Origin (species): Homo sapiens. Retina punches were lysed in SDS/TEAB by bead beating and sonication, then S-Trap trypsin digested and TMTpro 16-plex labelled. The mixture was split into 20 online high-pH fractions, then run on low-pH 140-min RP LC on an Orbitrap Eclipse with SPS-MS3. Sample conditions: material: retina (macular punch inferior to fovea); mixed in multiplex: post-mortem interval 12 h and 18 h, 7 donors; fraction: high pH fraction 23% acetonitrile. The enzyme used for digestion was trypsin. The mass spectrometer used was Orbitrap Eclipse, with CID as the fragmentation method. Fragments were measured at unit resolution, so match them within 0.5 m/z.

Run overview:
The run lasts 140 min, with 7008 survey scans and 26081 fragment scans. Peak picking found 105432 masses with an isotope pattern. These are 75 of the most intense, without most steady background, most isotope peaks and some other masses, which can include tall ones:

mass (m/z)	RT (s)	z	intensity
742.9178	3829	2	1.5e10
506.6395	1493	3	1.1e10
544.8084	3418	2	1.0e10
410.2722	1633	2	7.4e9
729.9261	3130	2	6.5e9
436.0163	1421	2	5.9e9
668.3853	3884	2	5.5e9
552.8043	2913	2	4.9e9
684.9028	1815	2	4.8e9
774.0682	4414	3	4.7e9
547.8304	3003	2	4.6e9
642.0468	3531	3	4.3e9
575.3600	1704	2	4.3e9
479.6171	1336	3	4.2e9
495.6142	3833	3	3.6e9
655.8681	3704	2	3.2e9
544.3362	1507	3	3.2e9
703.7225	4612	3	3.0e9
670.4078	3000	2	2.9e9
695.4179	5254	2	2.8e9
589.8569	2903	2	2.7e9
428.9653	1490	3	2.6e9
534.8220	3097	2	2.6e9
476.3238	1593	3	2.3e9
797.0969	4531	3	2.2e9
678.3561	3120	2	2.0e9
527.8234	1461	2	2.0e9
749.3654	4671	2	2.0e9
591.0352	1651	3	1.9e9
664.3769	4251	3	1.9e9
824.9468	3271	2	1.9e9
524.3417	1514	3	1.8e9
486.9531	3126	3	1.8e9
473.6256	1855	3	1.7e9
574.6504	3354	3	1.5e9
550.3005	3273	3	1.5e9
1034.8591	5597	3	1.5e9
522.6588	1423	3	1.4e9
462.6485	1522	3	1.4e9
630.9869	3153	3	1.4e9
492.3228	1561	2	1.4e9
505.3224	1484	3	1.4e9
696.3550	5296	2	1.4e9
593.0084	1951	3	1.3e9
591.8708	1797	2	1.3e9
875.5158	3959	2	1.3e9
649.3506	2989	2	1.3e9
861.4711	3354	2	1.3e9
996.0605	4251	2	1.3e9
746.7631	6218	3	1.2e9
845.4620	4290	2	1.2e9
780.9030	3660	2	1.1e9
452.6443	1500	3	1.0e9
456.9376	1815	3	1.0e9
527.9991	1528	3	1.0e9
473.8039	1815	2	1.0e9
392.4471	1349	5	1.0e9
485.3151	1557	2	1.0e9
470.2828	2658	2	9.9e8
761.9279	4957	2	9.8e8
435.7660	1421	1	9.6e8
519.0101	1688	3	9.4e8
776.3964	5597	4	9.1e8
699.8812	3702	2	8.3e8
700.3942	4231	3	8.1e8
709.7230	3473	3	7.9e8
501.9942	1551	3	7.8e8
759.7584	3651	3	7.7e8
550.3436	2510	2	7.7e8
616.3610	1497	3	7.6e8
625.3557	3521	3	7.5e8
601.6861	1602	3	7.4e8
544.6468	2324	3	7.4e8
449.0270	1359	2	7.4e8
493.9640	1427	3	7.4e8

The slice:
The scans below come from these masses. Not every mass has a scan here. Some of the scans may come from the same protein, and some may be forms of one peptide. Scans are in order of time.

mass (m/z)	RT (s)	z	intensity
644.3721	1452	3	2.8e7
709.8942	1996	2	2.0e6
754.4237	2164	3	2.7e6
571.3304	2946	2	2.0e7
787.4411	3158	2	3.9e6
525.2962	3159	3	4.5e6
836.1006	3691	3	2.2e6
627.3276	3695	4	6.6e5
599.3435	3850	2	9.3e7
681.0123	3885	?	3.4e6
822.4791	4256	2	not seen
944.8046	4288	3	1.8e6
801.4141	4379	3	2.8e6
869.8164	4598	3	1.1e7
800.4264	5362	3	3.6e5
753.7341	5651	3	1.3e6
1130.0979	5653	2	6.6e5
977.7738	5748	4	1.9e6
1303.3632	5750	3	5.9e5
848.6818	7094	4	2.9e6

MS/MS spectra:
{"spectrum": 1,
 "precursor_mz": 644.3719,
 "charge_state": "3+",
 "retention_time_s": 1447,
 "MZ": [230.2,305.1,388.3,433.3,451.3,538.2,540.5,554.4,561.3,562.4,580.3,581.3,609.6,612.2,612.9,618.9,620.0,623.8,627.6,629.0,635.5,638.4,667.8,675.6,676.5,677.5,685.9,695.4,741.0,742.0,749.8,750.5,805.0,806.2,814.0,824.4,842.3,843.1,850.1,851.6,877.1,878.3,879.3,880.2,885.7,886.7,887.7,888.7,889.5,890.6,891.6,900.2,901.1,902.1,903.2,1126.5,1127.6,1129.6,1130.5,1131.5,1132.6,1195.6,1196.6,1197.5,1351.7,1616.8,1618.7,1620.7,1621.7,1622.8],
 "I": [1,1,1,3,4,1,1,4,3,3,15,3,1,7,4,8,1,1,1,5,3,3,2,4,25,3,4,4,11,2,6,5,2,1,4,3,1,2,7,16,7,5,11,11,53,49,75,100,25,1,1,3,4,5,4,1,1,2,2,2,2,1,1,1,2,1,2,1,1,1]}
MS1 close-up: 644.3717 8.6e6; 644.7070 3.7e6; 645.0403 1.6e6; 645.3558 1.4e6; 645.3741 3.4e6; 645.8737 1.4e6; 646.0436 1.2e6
Interpretation: [TMTpro]-QQNK[TMTpro]EDEK[TMTpro] (0.99)
Peaks accounted for: y1 451.3; b4 2+ 554.4; b2 561.3; y2-H2O 562.4; y2 580.3; y2 isotope 581.3; b5 2+ 618.9; y5 2+ 629.0; parent-H2O 3+ 638.4; b6 2+ 676.5; y6 2+ 685.9; y3 695.4; b7 2+ or y7-H2O 2+ 741.0; y7 2+ 749.8; y4 824.4

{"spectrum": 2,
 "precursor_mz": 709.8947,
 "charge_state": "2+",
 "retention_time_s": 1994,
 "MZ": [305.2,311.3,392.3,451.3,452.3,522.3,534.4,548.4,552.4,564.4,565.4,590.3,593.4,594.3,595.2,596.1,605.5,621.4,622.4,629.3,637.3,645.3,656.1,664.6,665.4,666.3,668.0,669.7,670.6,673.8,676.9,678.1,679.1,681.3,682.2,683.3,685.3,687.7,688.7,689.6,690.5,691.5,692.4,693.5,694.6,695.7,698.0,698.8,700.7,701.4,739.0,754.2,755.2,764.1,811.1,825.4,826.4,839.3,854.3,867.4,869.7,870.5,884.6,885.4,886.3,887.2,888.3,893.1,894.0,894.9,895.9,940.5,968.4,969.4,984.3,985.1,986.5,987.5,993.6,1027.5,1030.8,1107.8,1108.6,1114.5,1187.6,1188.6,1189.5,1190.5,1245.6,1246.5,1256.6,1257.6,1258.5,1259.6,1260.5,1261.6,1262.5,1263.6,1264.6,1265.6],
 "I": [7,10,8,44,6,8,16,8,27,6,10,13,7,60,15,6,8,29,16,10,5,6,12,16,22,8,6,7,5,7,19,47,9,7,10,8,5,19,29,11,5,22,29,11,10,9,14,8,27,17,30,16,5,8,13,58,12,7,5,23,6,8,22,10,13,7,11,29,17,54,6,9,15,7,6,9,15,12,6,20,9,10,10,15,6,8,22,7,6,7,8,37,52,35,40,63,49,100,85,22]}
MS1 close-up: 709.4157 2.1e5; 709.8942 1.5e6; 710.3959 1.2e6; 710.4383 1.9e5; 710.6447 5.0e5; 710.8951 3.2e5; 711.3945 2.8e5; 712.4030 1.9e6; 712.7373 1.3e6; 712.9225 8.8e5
Interpretation: [TMTpro]-SSDC[Carbamidomethyl]ITK[TMTpro] (0.99)
Peaks accounted for: b1 392.3; y1 or a2 451.3; y2 552.4; b3 594.3; b3 isotope 595.2; y3 665.4; y3 isotope 666.3; parent-H2O 2+ 700.7; b4 754.2; b4 isotope 755.2; y4 825.4; y4 isotope 826.4; b5 867.4; y5 940.5; b6 968.4; b6 isotope 969.4; y6 1027.5

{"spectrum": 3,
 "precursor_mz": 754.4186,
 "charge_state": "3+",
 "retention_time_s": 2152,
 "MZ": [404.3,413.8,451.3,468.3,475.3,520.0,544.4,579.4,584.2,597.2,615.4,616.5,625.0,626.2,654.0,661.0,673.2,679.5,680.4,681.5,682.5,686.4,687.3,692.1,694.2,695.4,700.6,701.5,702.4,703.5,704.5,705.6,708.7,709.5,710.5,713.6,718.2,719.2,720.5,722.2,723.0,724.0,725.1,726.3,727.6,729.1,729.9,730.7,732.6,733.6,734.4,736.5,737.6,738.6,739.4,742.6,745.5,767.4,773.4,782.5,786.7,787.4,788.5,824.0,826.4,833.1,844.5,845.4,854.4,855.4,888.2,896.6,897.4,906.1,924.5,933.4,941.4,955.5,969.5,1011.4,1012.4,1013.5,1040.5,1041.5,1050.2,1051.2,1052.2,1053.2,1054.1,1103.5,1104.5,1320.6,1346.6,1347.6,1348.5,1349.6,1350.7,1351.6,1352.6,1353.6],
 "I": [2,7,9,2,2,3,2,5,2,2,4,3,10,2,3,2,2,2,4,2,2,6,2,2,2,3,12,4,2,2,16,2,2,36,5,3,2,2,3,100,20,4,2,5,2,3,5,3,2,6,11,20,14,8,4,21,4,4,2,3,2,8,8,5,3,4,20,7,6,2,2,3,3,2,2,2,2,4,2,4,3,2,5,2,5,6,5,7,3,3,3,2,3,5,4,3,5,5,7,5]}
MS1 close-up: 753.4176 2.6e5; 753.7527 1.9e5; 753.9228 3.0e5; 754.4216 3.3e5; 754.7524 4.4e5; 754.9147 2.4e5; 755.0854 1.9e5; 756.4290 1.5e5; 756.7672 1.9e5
Interpretation: [TMTpro]-PAAAATGPPPGNTSSTQK[TMTpro] (0.99)
Peaks accounted for: y1 451.3; b3 544.4; y2 579.4; b4 615.4; y10 2+ 661.0; y3 680.4; y3 isotope 681.5; b5 686.4; b5 isotope 687.3; y11-H2O 2+ 700.6; b13 2+ 704.5; y11 2+ 709.5; y4 767.4; b6 787.4; y13 2+ 788.5; y14 2+ 824.0; b7-H2O 826.4; b7 844.5; b7 isotope 845.4; y5 854.4; y5 isotope 855.4; y6 955.5; y10 1320.6

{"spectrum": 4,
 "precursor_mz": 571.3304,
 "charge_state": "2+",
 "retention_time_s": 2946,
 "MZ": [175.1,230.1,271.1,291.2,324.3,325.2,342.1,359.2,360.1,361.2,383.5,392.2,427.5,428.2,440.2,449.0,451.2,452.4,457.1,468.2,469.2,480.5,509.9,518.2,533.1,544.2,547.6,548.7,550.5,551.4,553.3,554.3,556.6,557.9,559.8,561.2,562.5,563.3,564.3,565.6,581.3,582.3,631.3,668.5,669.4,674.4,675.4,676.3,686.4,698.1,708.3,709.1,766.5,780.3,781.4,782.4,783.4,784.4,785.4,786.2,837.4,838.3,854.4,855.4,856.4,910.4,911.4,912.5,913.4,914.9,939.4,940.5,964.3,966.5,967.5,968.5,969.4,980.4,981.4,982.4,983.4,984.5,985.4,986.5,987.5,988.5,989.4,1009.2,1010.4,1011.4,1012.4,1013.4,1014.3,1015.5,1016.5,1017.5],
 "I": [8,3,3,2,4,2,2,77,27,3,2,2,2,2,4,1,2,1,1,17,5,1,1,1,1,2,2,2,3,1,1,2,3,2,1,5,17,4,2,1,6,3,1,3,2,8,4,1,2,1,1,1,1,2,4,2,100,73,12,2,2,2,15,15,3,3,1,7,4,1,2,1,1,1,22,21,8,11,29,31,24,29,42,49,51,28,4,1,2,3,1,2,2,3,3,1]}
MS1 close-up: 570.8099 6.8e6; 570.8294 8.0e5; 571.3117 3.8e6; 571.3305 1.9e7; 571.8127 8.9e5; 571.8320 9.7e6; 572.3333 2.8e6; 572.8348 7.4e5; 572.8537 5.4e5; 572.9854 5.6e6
Interpretation: [TMTpro]-YISDALR (0.80); or none of these (0.20)
Peaks accounted for: y1 175.1; y2-NH3 271.1; y3 359.2; y3 isotope 360.1; a1 440.2; b1 468.2; b1 isotope 469.2; y5 561.2; parent-H2O 2+ 562.5; b2 581.3; b2 isotope 582.3; b3 668.5; y6 674.4; y6 isotope 675.4; b4 783.4; b5 854.4; b6 967.5

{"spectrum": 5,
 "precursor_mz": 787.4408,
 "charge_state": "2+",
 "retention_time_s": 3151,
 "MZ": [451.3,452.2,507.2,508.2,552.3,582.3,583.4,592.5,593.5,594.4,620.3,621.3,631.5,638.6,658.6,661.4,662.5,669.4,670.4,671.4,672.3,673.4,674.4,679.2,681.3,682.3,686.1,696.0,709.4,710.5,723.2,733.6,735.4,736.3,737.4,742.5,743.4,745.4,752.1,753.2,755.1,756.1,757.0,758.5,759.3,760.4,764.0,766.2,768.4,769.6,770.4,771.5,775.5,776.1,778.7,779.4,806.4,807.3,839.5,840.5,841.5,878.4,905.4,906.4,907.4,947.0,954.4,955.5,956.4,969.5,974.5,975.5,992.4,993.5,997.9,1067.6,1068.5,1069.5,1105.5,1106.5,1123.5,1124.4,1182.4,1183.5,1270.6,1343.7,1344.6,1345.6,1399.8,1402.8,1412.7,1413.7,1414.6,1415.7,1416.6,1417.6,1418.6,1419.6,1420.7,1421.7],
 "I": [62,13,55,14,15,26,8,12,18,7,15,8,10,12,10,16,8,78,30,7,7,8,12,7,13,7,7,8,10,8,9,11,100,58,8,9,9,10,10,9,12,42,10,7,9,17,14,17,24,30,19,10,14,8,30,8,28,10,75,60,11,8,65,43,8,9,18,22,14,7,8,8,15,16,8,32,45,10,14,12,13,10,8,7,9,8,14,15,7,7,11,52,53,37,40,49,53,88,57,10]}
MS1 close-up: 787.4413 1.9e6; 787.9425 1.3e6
Interpretation: [TMTpro]-SDLDAVSMK[TMTpro] (0.99)
Peaks accounted for: y1 451.3; y1 isotope 452.2; b2 507.2; b2 isotope 508.2; y2 582.3; y2 isotope 583.4; b3 620.3; b3 isotope 621.3; y3 669.4; y3 isotope 670.4; b4 735.4; b4 isotope 736.3; y4 768.4; parent-H2O 2+ 778.7; b5 806.4; b5 isotope 807.3; y5 839.5; b6 905.4; b6 isotope 906.4; y6 954.4; b7-H2O 974.5; b7 992.4; y7 1067.6; b8-H2O 1105.5; b8-H2O isotope 1106.5; b8 1123.5; b8 isotope 1124.4

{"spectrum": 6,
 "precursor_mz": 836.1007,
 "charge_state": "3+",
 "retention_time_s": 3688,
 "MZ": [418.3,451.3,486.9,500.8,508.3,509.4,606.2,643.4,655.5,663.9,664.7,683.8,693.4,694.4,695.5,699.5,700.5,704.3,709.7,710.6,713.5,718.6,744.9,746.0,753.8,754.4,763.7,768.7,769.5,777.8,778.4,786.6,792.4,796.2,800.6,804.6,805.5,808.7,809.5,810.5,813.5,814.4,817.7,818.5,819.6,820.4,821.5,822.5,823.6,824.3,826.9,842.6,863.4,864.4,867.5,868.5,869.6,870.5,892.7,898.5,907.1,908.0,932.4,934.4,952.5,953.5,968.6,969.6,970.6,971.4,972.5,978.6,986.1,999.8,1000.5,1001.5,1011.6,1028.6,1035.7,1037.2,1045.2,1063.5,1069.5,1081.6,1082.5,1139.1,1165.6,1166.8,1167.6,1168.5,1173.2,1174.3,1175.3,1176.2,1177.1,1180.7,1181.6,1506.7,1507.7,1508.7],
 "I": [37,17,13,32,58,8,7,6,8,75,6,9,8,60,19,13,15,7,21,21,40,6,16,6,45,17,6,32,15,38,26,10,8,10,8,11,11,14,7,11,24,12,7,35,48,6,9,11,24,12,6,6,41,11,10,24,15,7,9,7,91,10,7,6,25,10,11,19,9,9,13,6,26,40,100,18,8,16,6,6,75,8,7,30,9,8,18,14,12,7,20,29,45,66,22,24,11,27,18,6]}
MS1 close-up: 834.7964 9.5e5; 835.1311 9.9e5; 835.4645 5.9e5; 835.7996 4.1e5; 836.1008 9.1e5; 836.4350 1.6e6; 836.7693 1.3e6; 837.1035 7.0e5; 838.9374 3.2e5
Interpretation: [TMTpro]-LPQGYHPNDVEEEWGK[TMTpro] (0.99)
Peaks accounted for: b1 418.3; y1 451.3; b6 2+ 500.8; y2 508.3; y2 isotope 509.4; b8 2+ 606.2; b3 643.4; b9 2+ 663.9; y3 694.4; y3 isotope 695.5; b4 700.5; b10-H2O 2+ 704.3; b10 2+ 713.5; y10 2+ 753.8; b11 2+ 777.8; y11 2+ 822.5; y4 823.6; b12 2+ 842.6; b5 863.4; b5 isotope 864.4; b13 2+ 907.1; y13 2+ 932.4; y5-H2O 934.4; y5 952.5; y5 isotope 953.5; b14 2+ 999.8; b6 1000.5; b6 isotope 1001.5; b15 2+ 1028.6; y15 2+ 1045.2; y6-H2O 1063.5; y6 1081.6; y6 isotope 1082.5; y7 1180.7; y7 isotope 1181.6; y10 1506.7; y10 isotope 1507.7

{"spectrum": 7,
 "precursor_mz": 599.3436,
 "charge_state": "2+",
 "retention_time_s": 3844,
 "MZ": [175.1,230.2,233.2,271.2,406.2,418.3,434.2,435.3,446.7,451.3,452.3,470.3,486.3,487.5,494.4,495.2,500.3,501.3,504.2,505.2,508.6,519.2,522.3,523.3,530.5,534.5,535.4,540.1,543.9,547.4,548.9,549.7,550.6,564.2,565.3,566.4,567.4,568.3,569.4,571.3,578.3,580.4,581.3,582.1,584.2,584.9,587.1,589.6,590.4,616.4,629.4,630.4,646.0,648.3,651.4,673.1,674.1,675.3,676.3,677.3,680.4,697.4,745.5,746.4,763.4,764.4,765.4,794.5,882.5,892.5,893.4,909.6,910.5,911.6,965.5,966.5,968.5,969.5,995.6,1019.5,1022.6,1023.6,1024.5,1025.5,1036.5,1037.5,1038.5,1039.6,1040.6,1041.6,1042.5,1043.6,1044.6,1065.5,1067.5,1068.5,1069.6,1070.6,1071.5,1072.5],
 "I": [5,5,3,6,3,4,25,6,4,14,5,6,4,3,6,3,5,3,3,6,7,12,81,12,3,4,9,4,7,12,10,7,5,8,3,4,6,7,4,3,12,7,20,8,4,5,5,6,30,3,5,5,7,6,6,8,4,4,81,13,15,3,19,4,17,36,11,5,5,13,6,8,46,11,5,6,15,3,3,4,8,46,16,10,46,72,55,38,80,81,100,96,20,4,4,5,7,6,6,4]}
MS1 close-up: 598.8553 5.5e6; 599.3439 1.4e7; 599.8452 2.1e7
Interpretation: [TMTpro]-ELESFLR (0.99)
Peaks accounted for: y1 175.1; y2-NH3 271.2; a1 406.2; y3-NH3 418.3; b1 434.2; y4-H2O 504.2; y4-NH3 505.2; a2 519.2; y4 522.3; y4 isotope 523.3; b2 547.4; parent-H2O 2+ 590.4; a3 648.3; y5 651.4; b3 676.3; b3 isotope 677.3; b4-H2O 745.5; b4 763.4; y6 764.4; y6 isotope 765.4; a5 882.5; b5-H2O 892.5; b5-H2O isotope 893.4; b5 910.5; b5 isotope 911.6; a6 995.6; b6 1023.6; b6 isotope 1024.5

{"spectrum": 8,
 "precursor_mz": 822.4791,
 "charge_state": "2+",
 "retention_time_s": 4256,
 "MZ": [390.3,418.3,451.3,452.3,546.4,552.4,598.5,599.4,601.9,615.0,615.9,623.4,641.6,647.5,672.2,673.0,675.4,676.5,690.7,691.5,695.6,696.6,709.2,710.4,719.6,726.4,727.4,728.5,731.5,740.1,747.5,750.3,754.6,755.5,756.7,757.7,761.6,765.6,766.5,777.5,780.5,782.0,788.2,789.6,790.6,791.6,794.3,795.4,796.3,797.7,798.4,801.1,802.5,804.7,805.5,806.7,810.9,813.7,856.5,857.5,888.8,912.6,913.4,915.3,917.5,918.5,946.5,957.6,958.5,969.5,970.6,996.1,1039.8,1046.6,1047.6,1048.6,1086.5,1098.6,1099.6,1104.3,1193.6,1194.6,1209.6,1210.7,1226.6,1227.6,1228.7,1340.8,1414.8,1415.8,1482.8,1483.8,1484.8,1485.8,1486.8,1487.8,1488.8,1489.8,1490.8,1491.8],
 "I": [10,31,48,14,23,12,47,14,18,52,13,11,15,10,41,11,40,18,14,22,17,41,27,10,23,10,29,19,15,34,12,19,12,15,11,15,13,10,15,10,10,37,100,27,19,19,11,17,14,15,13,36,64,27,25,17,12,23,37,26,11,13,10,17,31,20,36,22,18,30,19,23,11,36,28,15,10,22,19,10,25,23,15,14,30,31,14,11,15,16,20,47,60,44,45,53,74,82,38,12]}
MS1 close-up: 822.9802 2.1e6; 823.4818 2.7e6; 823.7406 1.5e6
Interpretation: [TMTpro]-LQEIEEFK[TMTpro] (0.99)
Peaks accounted for: a1 390.3; b1 418.3; y1 451.3; y1 isotope 452.3; b2 546.4; y2 598.5; y2 isotope 599.4; b3 675.4; b3 isotope 676.5; y3-NH3 710.4; y3 727.4; parent-H2O 2+ 813.7; y4 856.5; y4 isotope 857.5; b5 917.5; b5 isotope 918.5; y5 969.5; y5 isotope 970.6; b6 1046.6; b6 isotope 1047.6; y6 1098.6; y6 isotope 1099.6; b7 1193.6; b7 isotope 1194.6; y7-NH3 1209.6; y7-NH3 isotope 1210.7; y7 1226.6

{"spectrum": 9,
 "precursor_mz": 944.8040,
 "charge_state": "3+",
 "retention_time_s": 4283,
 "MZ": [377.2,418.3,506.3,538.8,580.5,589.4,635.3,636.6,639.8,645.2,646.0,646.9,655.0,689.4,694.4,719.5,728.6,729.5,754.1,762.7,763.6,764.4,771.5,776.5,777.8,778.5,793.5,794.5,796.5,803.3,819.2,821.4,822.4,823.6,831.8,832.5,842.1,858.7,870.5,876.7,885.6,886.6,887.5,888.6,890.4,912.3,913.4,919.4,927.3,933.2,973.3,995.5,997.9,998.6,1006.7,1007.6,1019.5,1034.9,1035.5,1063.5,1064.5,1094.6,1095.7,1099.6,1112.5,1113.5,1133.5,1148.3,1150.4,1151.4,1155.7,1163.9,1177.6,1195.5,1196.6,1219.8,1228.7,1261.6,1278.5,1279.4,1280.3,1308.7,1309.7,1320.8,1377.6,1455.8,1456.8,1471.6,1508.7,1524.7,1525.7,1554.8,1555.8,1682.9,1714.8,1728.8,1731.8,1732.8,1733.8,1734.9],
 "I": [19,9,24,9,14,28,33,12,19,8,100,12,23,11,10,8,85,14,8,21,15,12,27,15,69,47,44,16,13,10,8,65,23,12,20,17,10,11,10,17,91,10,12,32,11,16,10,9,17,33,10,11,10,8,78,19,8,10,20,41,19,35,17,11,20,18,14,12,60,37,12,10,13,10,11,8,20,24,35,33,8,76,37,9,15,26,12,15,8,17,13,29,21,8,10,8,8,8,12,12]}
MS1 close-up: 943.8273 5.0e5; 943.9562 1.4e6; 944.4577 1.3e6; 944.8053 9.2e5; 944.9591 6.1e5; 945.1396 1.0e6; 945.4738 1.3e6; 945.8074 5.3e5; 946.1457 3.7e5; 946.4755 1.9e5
Interpretation: [TMTpro]-FQNVN[Deamidated]SVTIFVQSNQGEEETTR (0.85); or [TMTpro]-FQN[Deamidated]VNSVTIFVQSNQGEEETTR (0.05)
Same sequence; the site is what is uncertain.
Fragments explained for the first candidate: y3 377.2; y4 506.3; b2 580.5; y5 635.3; y11 2+ 639.8; y12 2+ 689.4; b3 694.4; b10 2+ 728.6; y13-H2O 2+ 754.1; b4-NH3 776.5; b11 2+ 777.8; b4 793.5; b4 isotope 794.5; y7-H2O 803.3; y7 821.4; y7 isotope 822.4; b12 2+ 842.1; b13 2+ 885.6; y16 2+ 919.4; b6 995.5; b15 2+ 1006.7; y9 1063.5; y9 isotope 1064.5; b7 1094.6; b7 isotope 1095.7; b17 2+ 1099.6; y10-NH3 1133.5; y10 1150.4; y10 isotope 1151.4; b8 1195.5; b19-H2O 2+ 1219.8; b19 2+ 1228.7; y11-NH3 1261.6; y11 1278.5; y11 isotope 1279.4; b9 1308.7; b9 isotope 1309.7; b21-H2O 2+ 1320.8; y12 1377.6; b10 1455.8; b10 isotope 1456.8; y13 1524.7; y13 isotope 1525.7; b11 1554.8; b11 isotope 1555.8; b12 1682.9

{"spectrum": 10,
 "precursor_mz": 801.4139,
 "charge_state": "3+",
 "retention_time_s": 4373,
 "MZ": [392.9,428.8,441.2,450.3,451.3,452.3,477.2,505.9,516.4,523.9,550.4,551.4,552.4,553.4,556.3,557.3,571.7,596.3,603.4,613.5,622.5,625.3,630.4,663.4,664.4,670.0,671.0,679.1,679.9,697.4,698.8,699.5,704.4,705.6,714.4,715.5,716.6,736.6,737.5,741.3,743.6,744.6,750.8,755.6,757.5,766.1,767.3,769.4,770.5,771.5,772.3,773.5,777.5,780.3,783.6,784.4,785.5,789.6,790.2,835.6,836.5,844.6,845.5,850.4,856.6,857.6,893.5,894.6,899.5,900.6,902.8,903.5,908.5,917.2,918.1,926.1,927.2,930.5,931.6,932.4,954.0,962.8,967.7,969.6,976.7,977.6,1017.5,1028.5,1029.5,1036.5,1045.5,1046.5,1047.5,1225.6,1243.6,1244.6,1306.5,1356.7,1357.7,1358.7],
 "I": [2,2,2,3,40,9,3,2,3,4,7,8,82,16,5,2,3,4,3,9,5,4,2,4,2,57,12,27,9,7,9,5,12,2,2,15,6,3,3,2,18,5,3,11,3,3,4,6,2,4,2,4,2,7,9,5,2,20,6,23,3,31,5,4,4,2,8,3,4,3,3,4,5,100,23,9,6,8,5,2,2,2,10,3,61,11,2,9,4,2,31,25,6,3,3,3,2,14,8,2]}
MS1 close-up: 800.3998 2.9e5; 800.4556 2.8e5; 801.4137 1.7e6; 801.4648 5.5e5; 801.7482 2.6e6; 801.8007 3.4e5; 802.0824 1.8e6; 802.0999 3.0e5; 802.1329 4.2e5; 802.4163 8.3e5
Interpretation: [TMTpro]-FVTDYDPTIEDSYTK[TMTpro] (0.99)
Peaks accounted for: y1 451.3; b2 551.4; y2 552.4; y2 isotope 553.4; b8-H2O 2+ 613.5; b9-H2O 2+ 670.0; b9 2+ 679.1; y3 715.5; y3 isotope 716.6; b10 2+ 743.6; b12-H2O 2+ 835.6; b12 2+ 844.6; y5-H2O 899.5; y5-H2O isotope 900.6; b13-H2O 2+ 917.2; b13 2+ 926.1; b5 930.5; b5 isotope 931.6; b14-H2O 2+ or y14-NH3 2+ 967.7; b14 2+ 976.7; y6-H2O or b6-NH3 1028.5; b6 1045.5; y6 1046.5; y6 isotope 1047.5; b8-H2O 1225.6; b8 1243.6; b8 isotope 1244.6; b9 1356.7

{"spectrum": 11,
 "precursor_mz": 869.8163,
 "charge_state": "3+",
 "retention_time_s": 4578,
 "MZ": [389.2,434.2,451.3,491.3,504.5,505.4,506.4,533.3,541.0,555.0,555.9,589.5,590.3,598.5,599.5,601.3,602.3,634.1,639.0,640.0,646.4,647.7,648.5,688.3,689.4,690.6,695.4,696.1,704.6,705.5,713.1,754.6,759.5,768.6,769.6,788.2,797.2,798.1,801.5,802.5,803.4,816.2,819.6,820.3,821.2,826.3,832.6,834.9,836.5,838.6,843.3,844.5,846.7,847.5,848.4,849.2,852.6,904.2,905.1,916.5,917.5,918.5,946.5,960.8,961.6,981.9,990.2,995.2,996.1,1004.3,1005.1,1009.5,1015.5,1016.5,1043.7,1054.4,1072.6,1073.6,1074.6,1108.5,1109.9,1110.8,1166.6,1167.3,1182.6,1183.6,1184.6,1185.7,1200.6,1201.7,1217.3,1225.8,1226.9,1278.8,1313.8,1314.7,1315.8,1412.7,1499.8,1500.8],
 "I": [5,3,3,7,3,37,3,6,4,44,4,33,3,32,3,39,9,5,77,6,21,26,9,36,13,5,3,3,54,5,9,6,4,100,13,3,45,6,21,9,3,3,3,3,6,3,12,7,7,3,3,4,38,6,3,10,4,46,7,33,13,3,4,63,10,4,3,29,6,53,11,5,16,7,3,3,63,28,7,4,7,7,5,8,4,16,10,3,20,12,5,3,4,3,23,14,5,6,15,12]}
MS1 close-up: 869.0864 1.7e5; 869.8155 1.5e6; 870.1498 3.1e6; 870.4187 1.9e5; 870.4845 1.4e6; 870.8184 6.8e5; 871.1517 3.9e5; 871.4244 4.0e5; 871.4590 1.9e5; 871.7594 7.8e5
Interpretation: [TMTpro]-EVLPEHVSVLQGVDLSPDITR (0.99)
Peaks accounted for: y3 389.2; b1 434.2; a2 or b6 2+ 505.4; b2 533.3; b7 2+ 555.0; b8 2+ 598.5; y5 601.3; y5 isotope 602.3; b3 646.4; y6 688.3; y6 isotope 689.4; b10 2+ 704.6; b11 2+ 768.6; b12 2+ 797.2; y7 801.5; y7 isotope 802.5; b13 2+ 846.7; b14 2+ 904.2; y8 916.5; y8 isotope 917.5; b15 2+ 960.8; b16-H2O 2+ 995.2; b16 2+ 1004.3; b6 1009.5; y9 1015.5; y9 isotope 1016.5; y10 1072.6; y10 isotope 1073.6; b19 2+ 1166.6; y11-H2O 1182.6; y11-NH3 1183.6; y11-NH3 isotope 1184.6; y11 1200.6; y11 isotope 1201.7; b20 2+ 1217.3; y12 1313.8; y12 isotope 1314.7; y13 1412.7; y14 1499.8; y14 isotope 1500.8

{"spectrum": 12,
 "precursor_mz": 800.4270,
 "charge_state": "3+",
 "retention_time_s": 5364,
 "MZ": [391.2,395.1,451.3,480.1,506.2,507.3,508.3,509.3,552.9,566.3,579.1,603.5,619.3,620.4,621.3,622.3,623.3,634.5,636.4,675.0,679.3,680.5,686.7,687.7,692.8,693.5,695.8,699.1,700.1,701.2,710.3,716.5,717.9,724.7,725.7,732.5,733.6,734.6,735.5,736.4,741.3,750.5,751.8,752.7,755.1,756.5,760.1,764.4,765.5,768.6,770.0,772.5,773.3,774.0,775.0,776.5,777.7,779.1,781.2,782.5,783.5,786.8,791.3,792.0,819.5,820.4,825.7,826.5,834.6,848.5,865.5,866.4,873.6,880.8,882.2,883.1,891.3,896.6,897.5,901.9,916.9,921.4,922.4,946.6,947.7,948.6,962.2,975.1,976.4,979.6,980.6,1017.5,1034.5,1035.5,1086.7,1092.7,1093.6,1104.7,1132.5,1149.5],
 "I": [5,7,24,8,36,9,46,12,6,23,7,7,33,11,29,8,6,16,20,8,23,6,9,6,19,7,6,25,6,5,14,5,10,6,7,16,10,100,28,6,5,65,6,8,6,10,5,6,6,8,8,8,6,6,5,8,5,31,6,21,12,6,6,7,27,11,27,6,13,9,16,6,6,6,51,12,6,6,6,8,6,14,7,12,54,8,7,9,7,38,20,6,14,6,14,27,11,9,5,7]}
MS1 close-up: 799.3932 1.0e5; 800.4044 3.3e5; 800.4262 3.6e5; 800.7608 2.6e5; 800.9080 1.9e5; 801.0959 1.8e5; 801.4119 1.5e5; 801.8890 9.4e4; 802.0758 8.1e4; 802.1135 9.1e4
Interpretation: [TMTpro]-TESLIQQYEAISLLN[Deamidated]SER (0.85); or none of these (0.15)
Peaks accounted for: y3 391.2; y4 506.2; y5 619.3; y5 isotope 620.4; b9 2+ 699.1; y6 732.5; y6 isotope 733.6; b10 2+ 734.6; y13 2+ 776.5; y7 819.5; y7 isotope 820.4; b12-H2O 2+ 825.7; b12 2+ 834.6; b5 848.5; b13-H2O 2+ 882.2; b14 2+ 947.7; b7-H2O 1086.7; b7 1104.7

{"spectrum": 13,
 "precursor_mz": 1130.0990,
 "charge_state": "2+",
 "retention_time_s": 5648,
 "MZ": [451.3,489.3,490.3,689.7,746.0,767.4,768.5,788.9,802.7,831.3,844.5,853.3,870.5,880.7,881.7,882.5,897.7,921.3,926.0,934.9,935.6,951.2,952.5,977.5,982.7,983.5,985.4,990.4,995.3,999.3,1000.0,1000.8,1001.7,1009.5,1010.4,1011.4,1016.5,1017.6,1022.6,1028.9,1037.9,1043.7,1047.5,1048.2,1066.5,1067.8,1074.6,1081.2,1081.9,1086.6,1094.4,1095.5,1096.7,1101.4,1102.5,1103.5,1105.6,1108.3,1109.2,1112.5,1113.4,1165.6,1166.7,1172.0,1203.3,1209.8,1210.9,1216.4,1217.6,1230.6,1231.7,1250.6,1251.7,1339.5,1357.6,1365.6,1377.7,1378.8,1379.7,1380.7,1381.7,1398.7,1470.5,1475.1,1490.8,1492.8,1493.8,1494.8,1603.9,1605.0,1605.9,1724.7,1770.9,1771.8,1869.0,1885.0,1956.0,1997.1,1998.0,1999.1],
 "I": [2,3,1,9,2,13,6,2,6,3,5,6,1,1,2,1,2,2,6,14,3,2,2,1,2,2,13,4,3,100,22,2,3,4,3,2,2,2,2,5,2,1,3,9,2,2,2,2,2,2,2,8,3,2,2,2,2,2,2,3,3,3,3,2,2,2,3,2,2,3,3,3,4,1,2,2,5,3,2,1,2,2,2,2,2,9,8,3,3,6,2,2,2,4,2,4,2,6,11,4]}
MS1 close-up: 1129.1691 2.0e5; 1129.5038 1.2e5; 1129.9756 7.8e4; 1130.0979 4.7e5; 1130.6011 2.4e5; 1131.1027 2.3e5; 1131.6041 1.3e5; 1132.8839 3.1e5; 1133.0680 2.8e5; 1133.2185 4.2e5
Interpretation: [TMTpro]-AIYDIERPDLITYEPF (0.99)
Peaks accounted for: b2 489.3; b4 767.4; b4 isotope 768.5; b13 2+ 934.9; b14 2+ 999.3; b6 1009.5; b6 isotope 1010.4; y9 1094.4; b7 1165.6; b7 isotope 1166.7; y10 1250.6; b9 1377.7; b9 isotope 1378.8; b10 1490.8; y12 1492.8; y12 isotope 1493.8; b11 1603.9; b14 1997.1

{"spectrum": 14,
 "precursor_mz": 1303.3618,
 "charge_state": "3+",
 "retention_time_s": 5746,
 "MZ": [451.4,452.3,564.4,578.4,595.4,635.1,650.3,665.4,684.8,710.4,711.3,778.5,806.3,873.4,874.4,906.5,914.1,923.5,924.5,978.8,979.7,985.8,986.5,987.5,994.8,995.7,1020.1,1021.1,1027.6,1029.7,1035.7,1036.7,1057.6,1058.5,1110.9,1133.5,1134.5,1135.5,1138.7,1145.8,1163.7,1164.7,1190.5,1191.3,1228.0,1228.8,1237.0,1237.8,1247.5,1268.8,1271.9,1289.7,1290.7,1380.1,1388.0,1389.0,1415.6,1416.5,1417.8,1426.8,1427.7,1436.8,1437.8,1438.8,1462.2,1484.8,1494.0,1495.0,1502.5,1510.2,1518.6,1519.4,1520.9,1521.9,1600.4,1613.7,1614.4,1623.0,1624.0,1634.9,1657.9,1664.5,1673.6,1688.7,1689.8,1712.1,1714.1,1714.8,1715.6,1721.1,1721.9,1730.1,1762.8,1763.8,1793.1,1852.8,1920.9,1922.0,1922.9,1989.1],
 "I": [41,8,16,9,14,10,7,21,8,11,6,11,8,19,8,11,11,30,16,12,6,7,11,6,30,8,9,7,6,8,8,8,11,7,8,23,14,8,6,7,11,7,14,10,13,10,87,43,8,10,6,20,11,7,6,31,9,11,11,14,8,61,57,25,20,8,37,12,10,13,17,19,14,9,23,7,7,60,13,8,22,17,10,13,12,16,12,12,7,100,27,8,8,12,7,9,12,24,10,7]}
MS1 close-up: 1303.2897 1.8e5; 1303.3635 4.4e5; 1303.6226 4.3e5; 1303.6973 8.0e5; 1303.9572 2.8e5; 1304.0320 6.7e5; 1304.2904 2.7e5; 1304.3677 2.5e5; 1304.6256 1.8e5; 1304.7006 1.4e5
Interpretation: [TMTpro]-ETN[Deamidated]GSEPLGVFPTQGTPVASLDLEQEQLTIK[TMTpro] (0.95)
Peaks accounted for: y1 451.4; y1 isotope 452.3; y2 564.4; b3 650.3; y3 665.4; y4 778.5; b6-NH3 906.5; b6 923.5; b6 isotope 924.5; y15-H2O 2+ 985.8; y15 2+ 994.8; y6 1035.7; b8 1133.5; b8 isotope 1134.5; y7-H2O 1145.8; y7 1163.7; y7 isotope 1164.7; b9 1190.5; y20 2+ 1237.0; b10 1289.7; b10 isotope 1290.7; b11 1436.8; b11 isotope 1437.8; y10 1520.9; y10 isotope 1521.9; b13 1634.9; y12 1721.1; y12 isotope 1721.9; b14 1762.8; b16 1920.9

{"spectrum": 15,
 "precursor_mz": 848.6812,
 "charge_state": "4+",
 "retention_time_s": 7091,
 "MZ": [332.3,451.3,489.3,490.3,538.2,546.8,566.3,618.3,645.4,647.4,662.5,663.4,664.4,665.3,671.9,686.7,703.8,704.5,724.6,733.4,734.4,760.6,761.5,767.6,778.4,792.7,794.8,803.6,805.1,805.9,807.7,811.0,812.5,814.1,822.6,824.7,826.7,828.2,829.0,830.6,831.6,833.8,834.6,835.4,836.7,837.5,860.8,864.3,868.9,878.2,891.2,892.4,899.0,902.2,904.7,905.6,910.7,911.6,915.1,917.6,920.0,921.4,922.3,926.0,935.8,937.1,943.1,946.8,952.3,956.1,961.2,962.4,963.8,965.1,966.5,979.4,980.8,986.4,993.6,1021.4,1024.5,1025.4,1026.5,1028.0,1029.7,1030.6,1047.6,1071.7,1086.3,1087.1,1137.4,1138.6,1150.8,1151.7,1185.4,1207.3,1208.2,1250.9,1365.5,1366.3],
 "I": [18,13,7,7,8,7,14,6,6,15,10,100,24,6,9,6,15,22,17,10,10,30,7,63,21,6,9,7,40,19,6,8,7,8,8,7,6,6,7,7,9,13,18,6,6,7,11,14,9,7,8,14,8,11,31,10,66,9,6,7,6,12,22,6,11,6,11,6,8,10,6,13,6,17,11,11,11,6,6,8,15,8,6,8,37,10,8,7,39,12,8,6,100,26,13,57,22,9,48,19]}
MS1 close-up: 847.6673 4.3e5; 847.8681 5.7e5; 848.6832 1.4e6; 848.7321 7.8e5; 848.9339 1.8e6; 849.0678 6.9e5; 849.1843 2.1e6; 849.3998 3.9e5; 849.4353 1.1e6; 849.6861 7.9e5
Interpretation: [TMTpro]-LIDWLEDAESHLDSELEISNDPDK[TMTpro] (0.99)
Peaks accounted for: y3 2+ 332.3; y1 451.3; y6 2+ 490.3; y7 2+ 546.8; y2 566.3; a3 618.3; y3-H2O 645.4; y3 663.4; y3 isotope 664.4; y4 778.4; b11 2+ 807.7; y12 2+ 833.8; b12 2+ 864.3; y5 892.4; b13 2+ 921.4; b14-H2O 2+ 956.1; y6-NH3 962.4; b14 2+ 965.1; y6 979.4; b15 2+ 1029.7; b16 2+ 1086.3; b17 2+ 1150.8; b18 2+ 1207.3; b19 2+ 1250.9; b21 2+ 1365.5

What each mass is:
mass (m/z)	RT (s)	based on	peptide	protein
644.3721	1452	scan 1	[TMTpro]-QQNK[TMTpro]EDEK[TMTpro]	EPM2AIP1
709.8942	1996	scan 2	[TMTpro]-SSDC[Carbamidomethyl]ITK[TMTpro]	RTN3
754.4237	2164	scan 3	[TMTpro]-PAAAATGPPPGNTSSTQK[TMTpro]	ADNP
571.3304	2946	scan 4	[TMTpro]-YISDALR (uncertain)	MACF1 (or a close relative), if the peptide is right
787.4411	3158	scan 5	[TMTpro]-SDLDAVSMK[TMTpro]	MACF1
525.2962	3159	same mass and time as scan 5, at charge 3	[TMTpro]-SDLDAVSMK[TMTpro]	MACF1
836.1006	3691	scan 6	[TMTpro]-LPQGYHPNDVEEEWGK[TMTpro]	MACF1
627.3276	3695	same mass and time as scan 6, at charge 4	[TMTpro]-LPQGYHPNDVEEEWGK[TMTpro]	MACF1
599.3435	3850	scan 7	[TMTpro]-ELESFLR	MACF1
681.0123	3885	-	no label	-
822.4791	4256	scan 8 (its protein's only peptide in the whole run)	[TMTpro]-LQEIEEFK[TMTpro]	PET100 (rests on one peptide)
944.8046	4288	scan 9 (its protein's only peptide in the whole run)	[TMTpro]-FQNVN[Deamidated]SVTIFVQSNQGEEETTR (site uncertain)	TXNL1 (rests on one peptide)
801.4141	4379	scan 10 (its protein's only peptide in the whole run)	[TMTpro]-FVTDYDPTIEDSYTK[TMTpro]	RRAS2 (rests on one peptide)
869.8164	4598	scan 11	[TMTpro]-EVLPEHVSVLQGVDLSPDITR	EPM2AIP1
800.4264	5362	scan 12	[TMTpro]-TESLIQQYEAISLLN[Deamidated]SER	MACF1
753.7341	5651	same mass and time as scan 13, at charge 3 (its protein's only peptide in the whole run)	[TMTpro]-AIYDIERPDLITYEPF	ABLIM1 (rests on one peptide)
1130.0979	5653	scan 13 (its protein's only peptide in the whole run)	[TMTpro]-AIYDIERPDLITYEPF	ABLIM1 (rests on one peptide)
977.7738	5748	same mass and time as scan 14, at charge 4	[TMTpro]-ETN[Deamidated]GSEPLGVFPTQGTPVASLDLEQEQLTIK[TMTpro]	RTN3
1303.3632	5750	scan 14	[TMTpro]-ETN[Deamidated]GSEPLGVFPTQGTPVASLDLEQEQLTIK[TMTpro]	RTN3
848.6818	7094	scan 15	[TMTpro]-LIDWLEDAESHLDSELEISNDPDK[TMTpro]	MACF1

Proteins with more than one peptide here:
- Scans 1 and 11: 2 peptides of EPM2A-interacting protein 1 (EPM2AIP1, Q7L775). These scans cover residues 131-151 and 446-453 of its 607 residues.
- Scans 2 and 14: 2 peptides of Reticulon-3 (RTN3, O95197). These scans cover residues 355-361 and 716-746 of its 1032 residues.
- Scans 5, 6, 7, 12 and 15: 5 peptides of Microtubule-actin cross-linking factor 1, isoforms 1/2/3/4/5 (MACF1, Q9UPN3). These scans cover residues 392-407, 797-803, 1106-1114, 5754-5771 and 6563-6586 of its 7388 residues. Scan 4 may belong here too.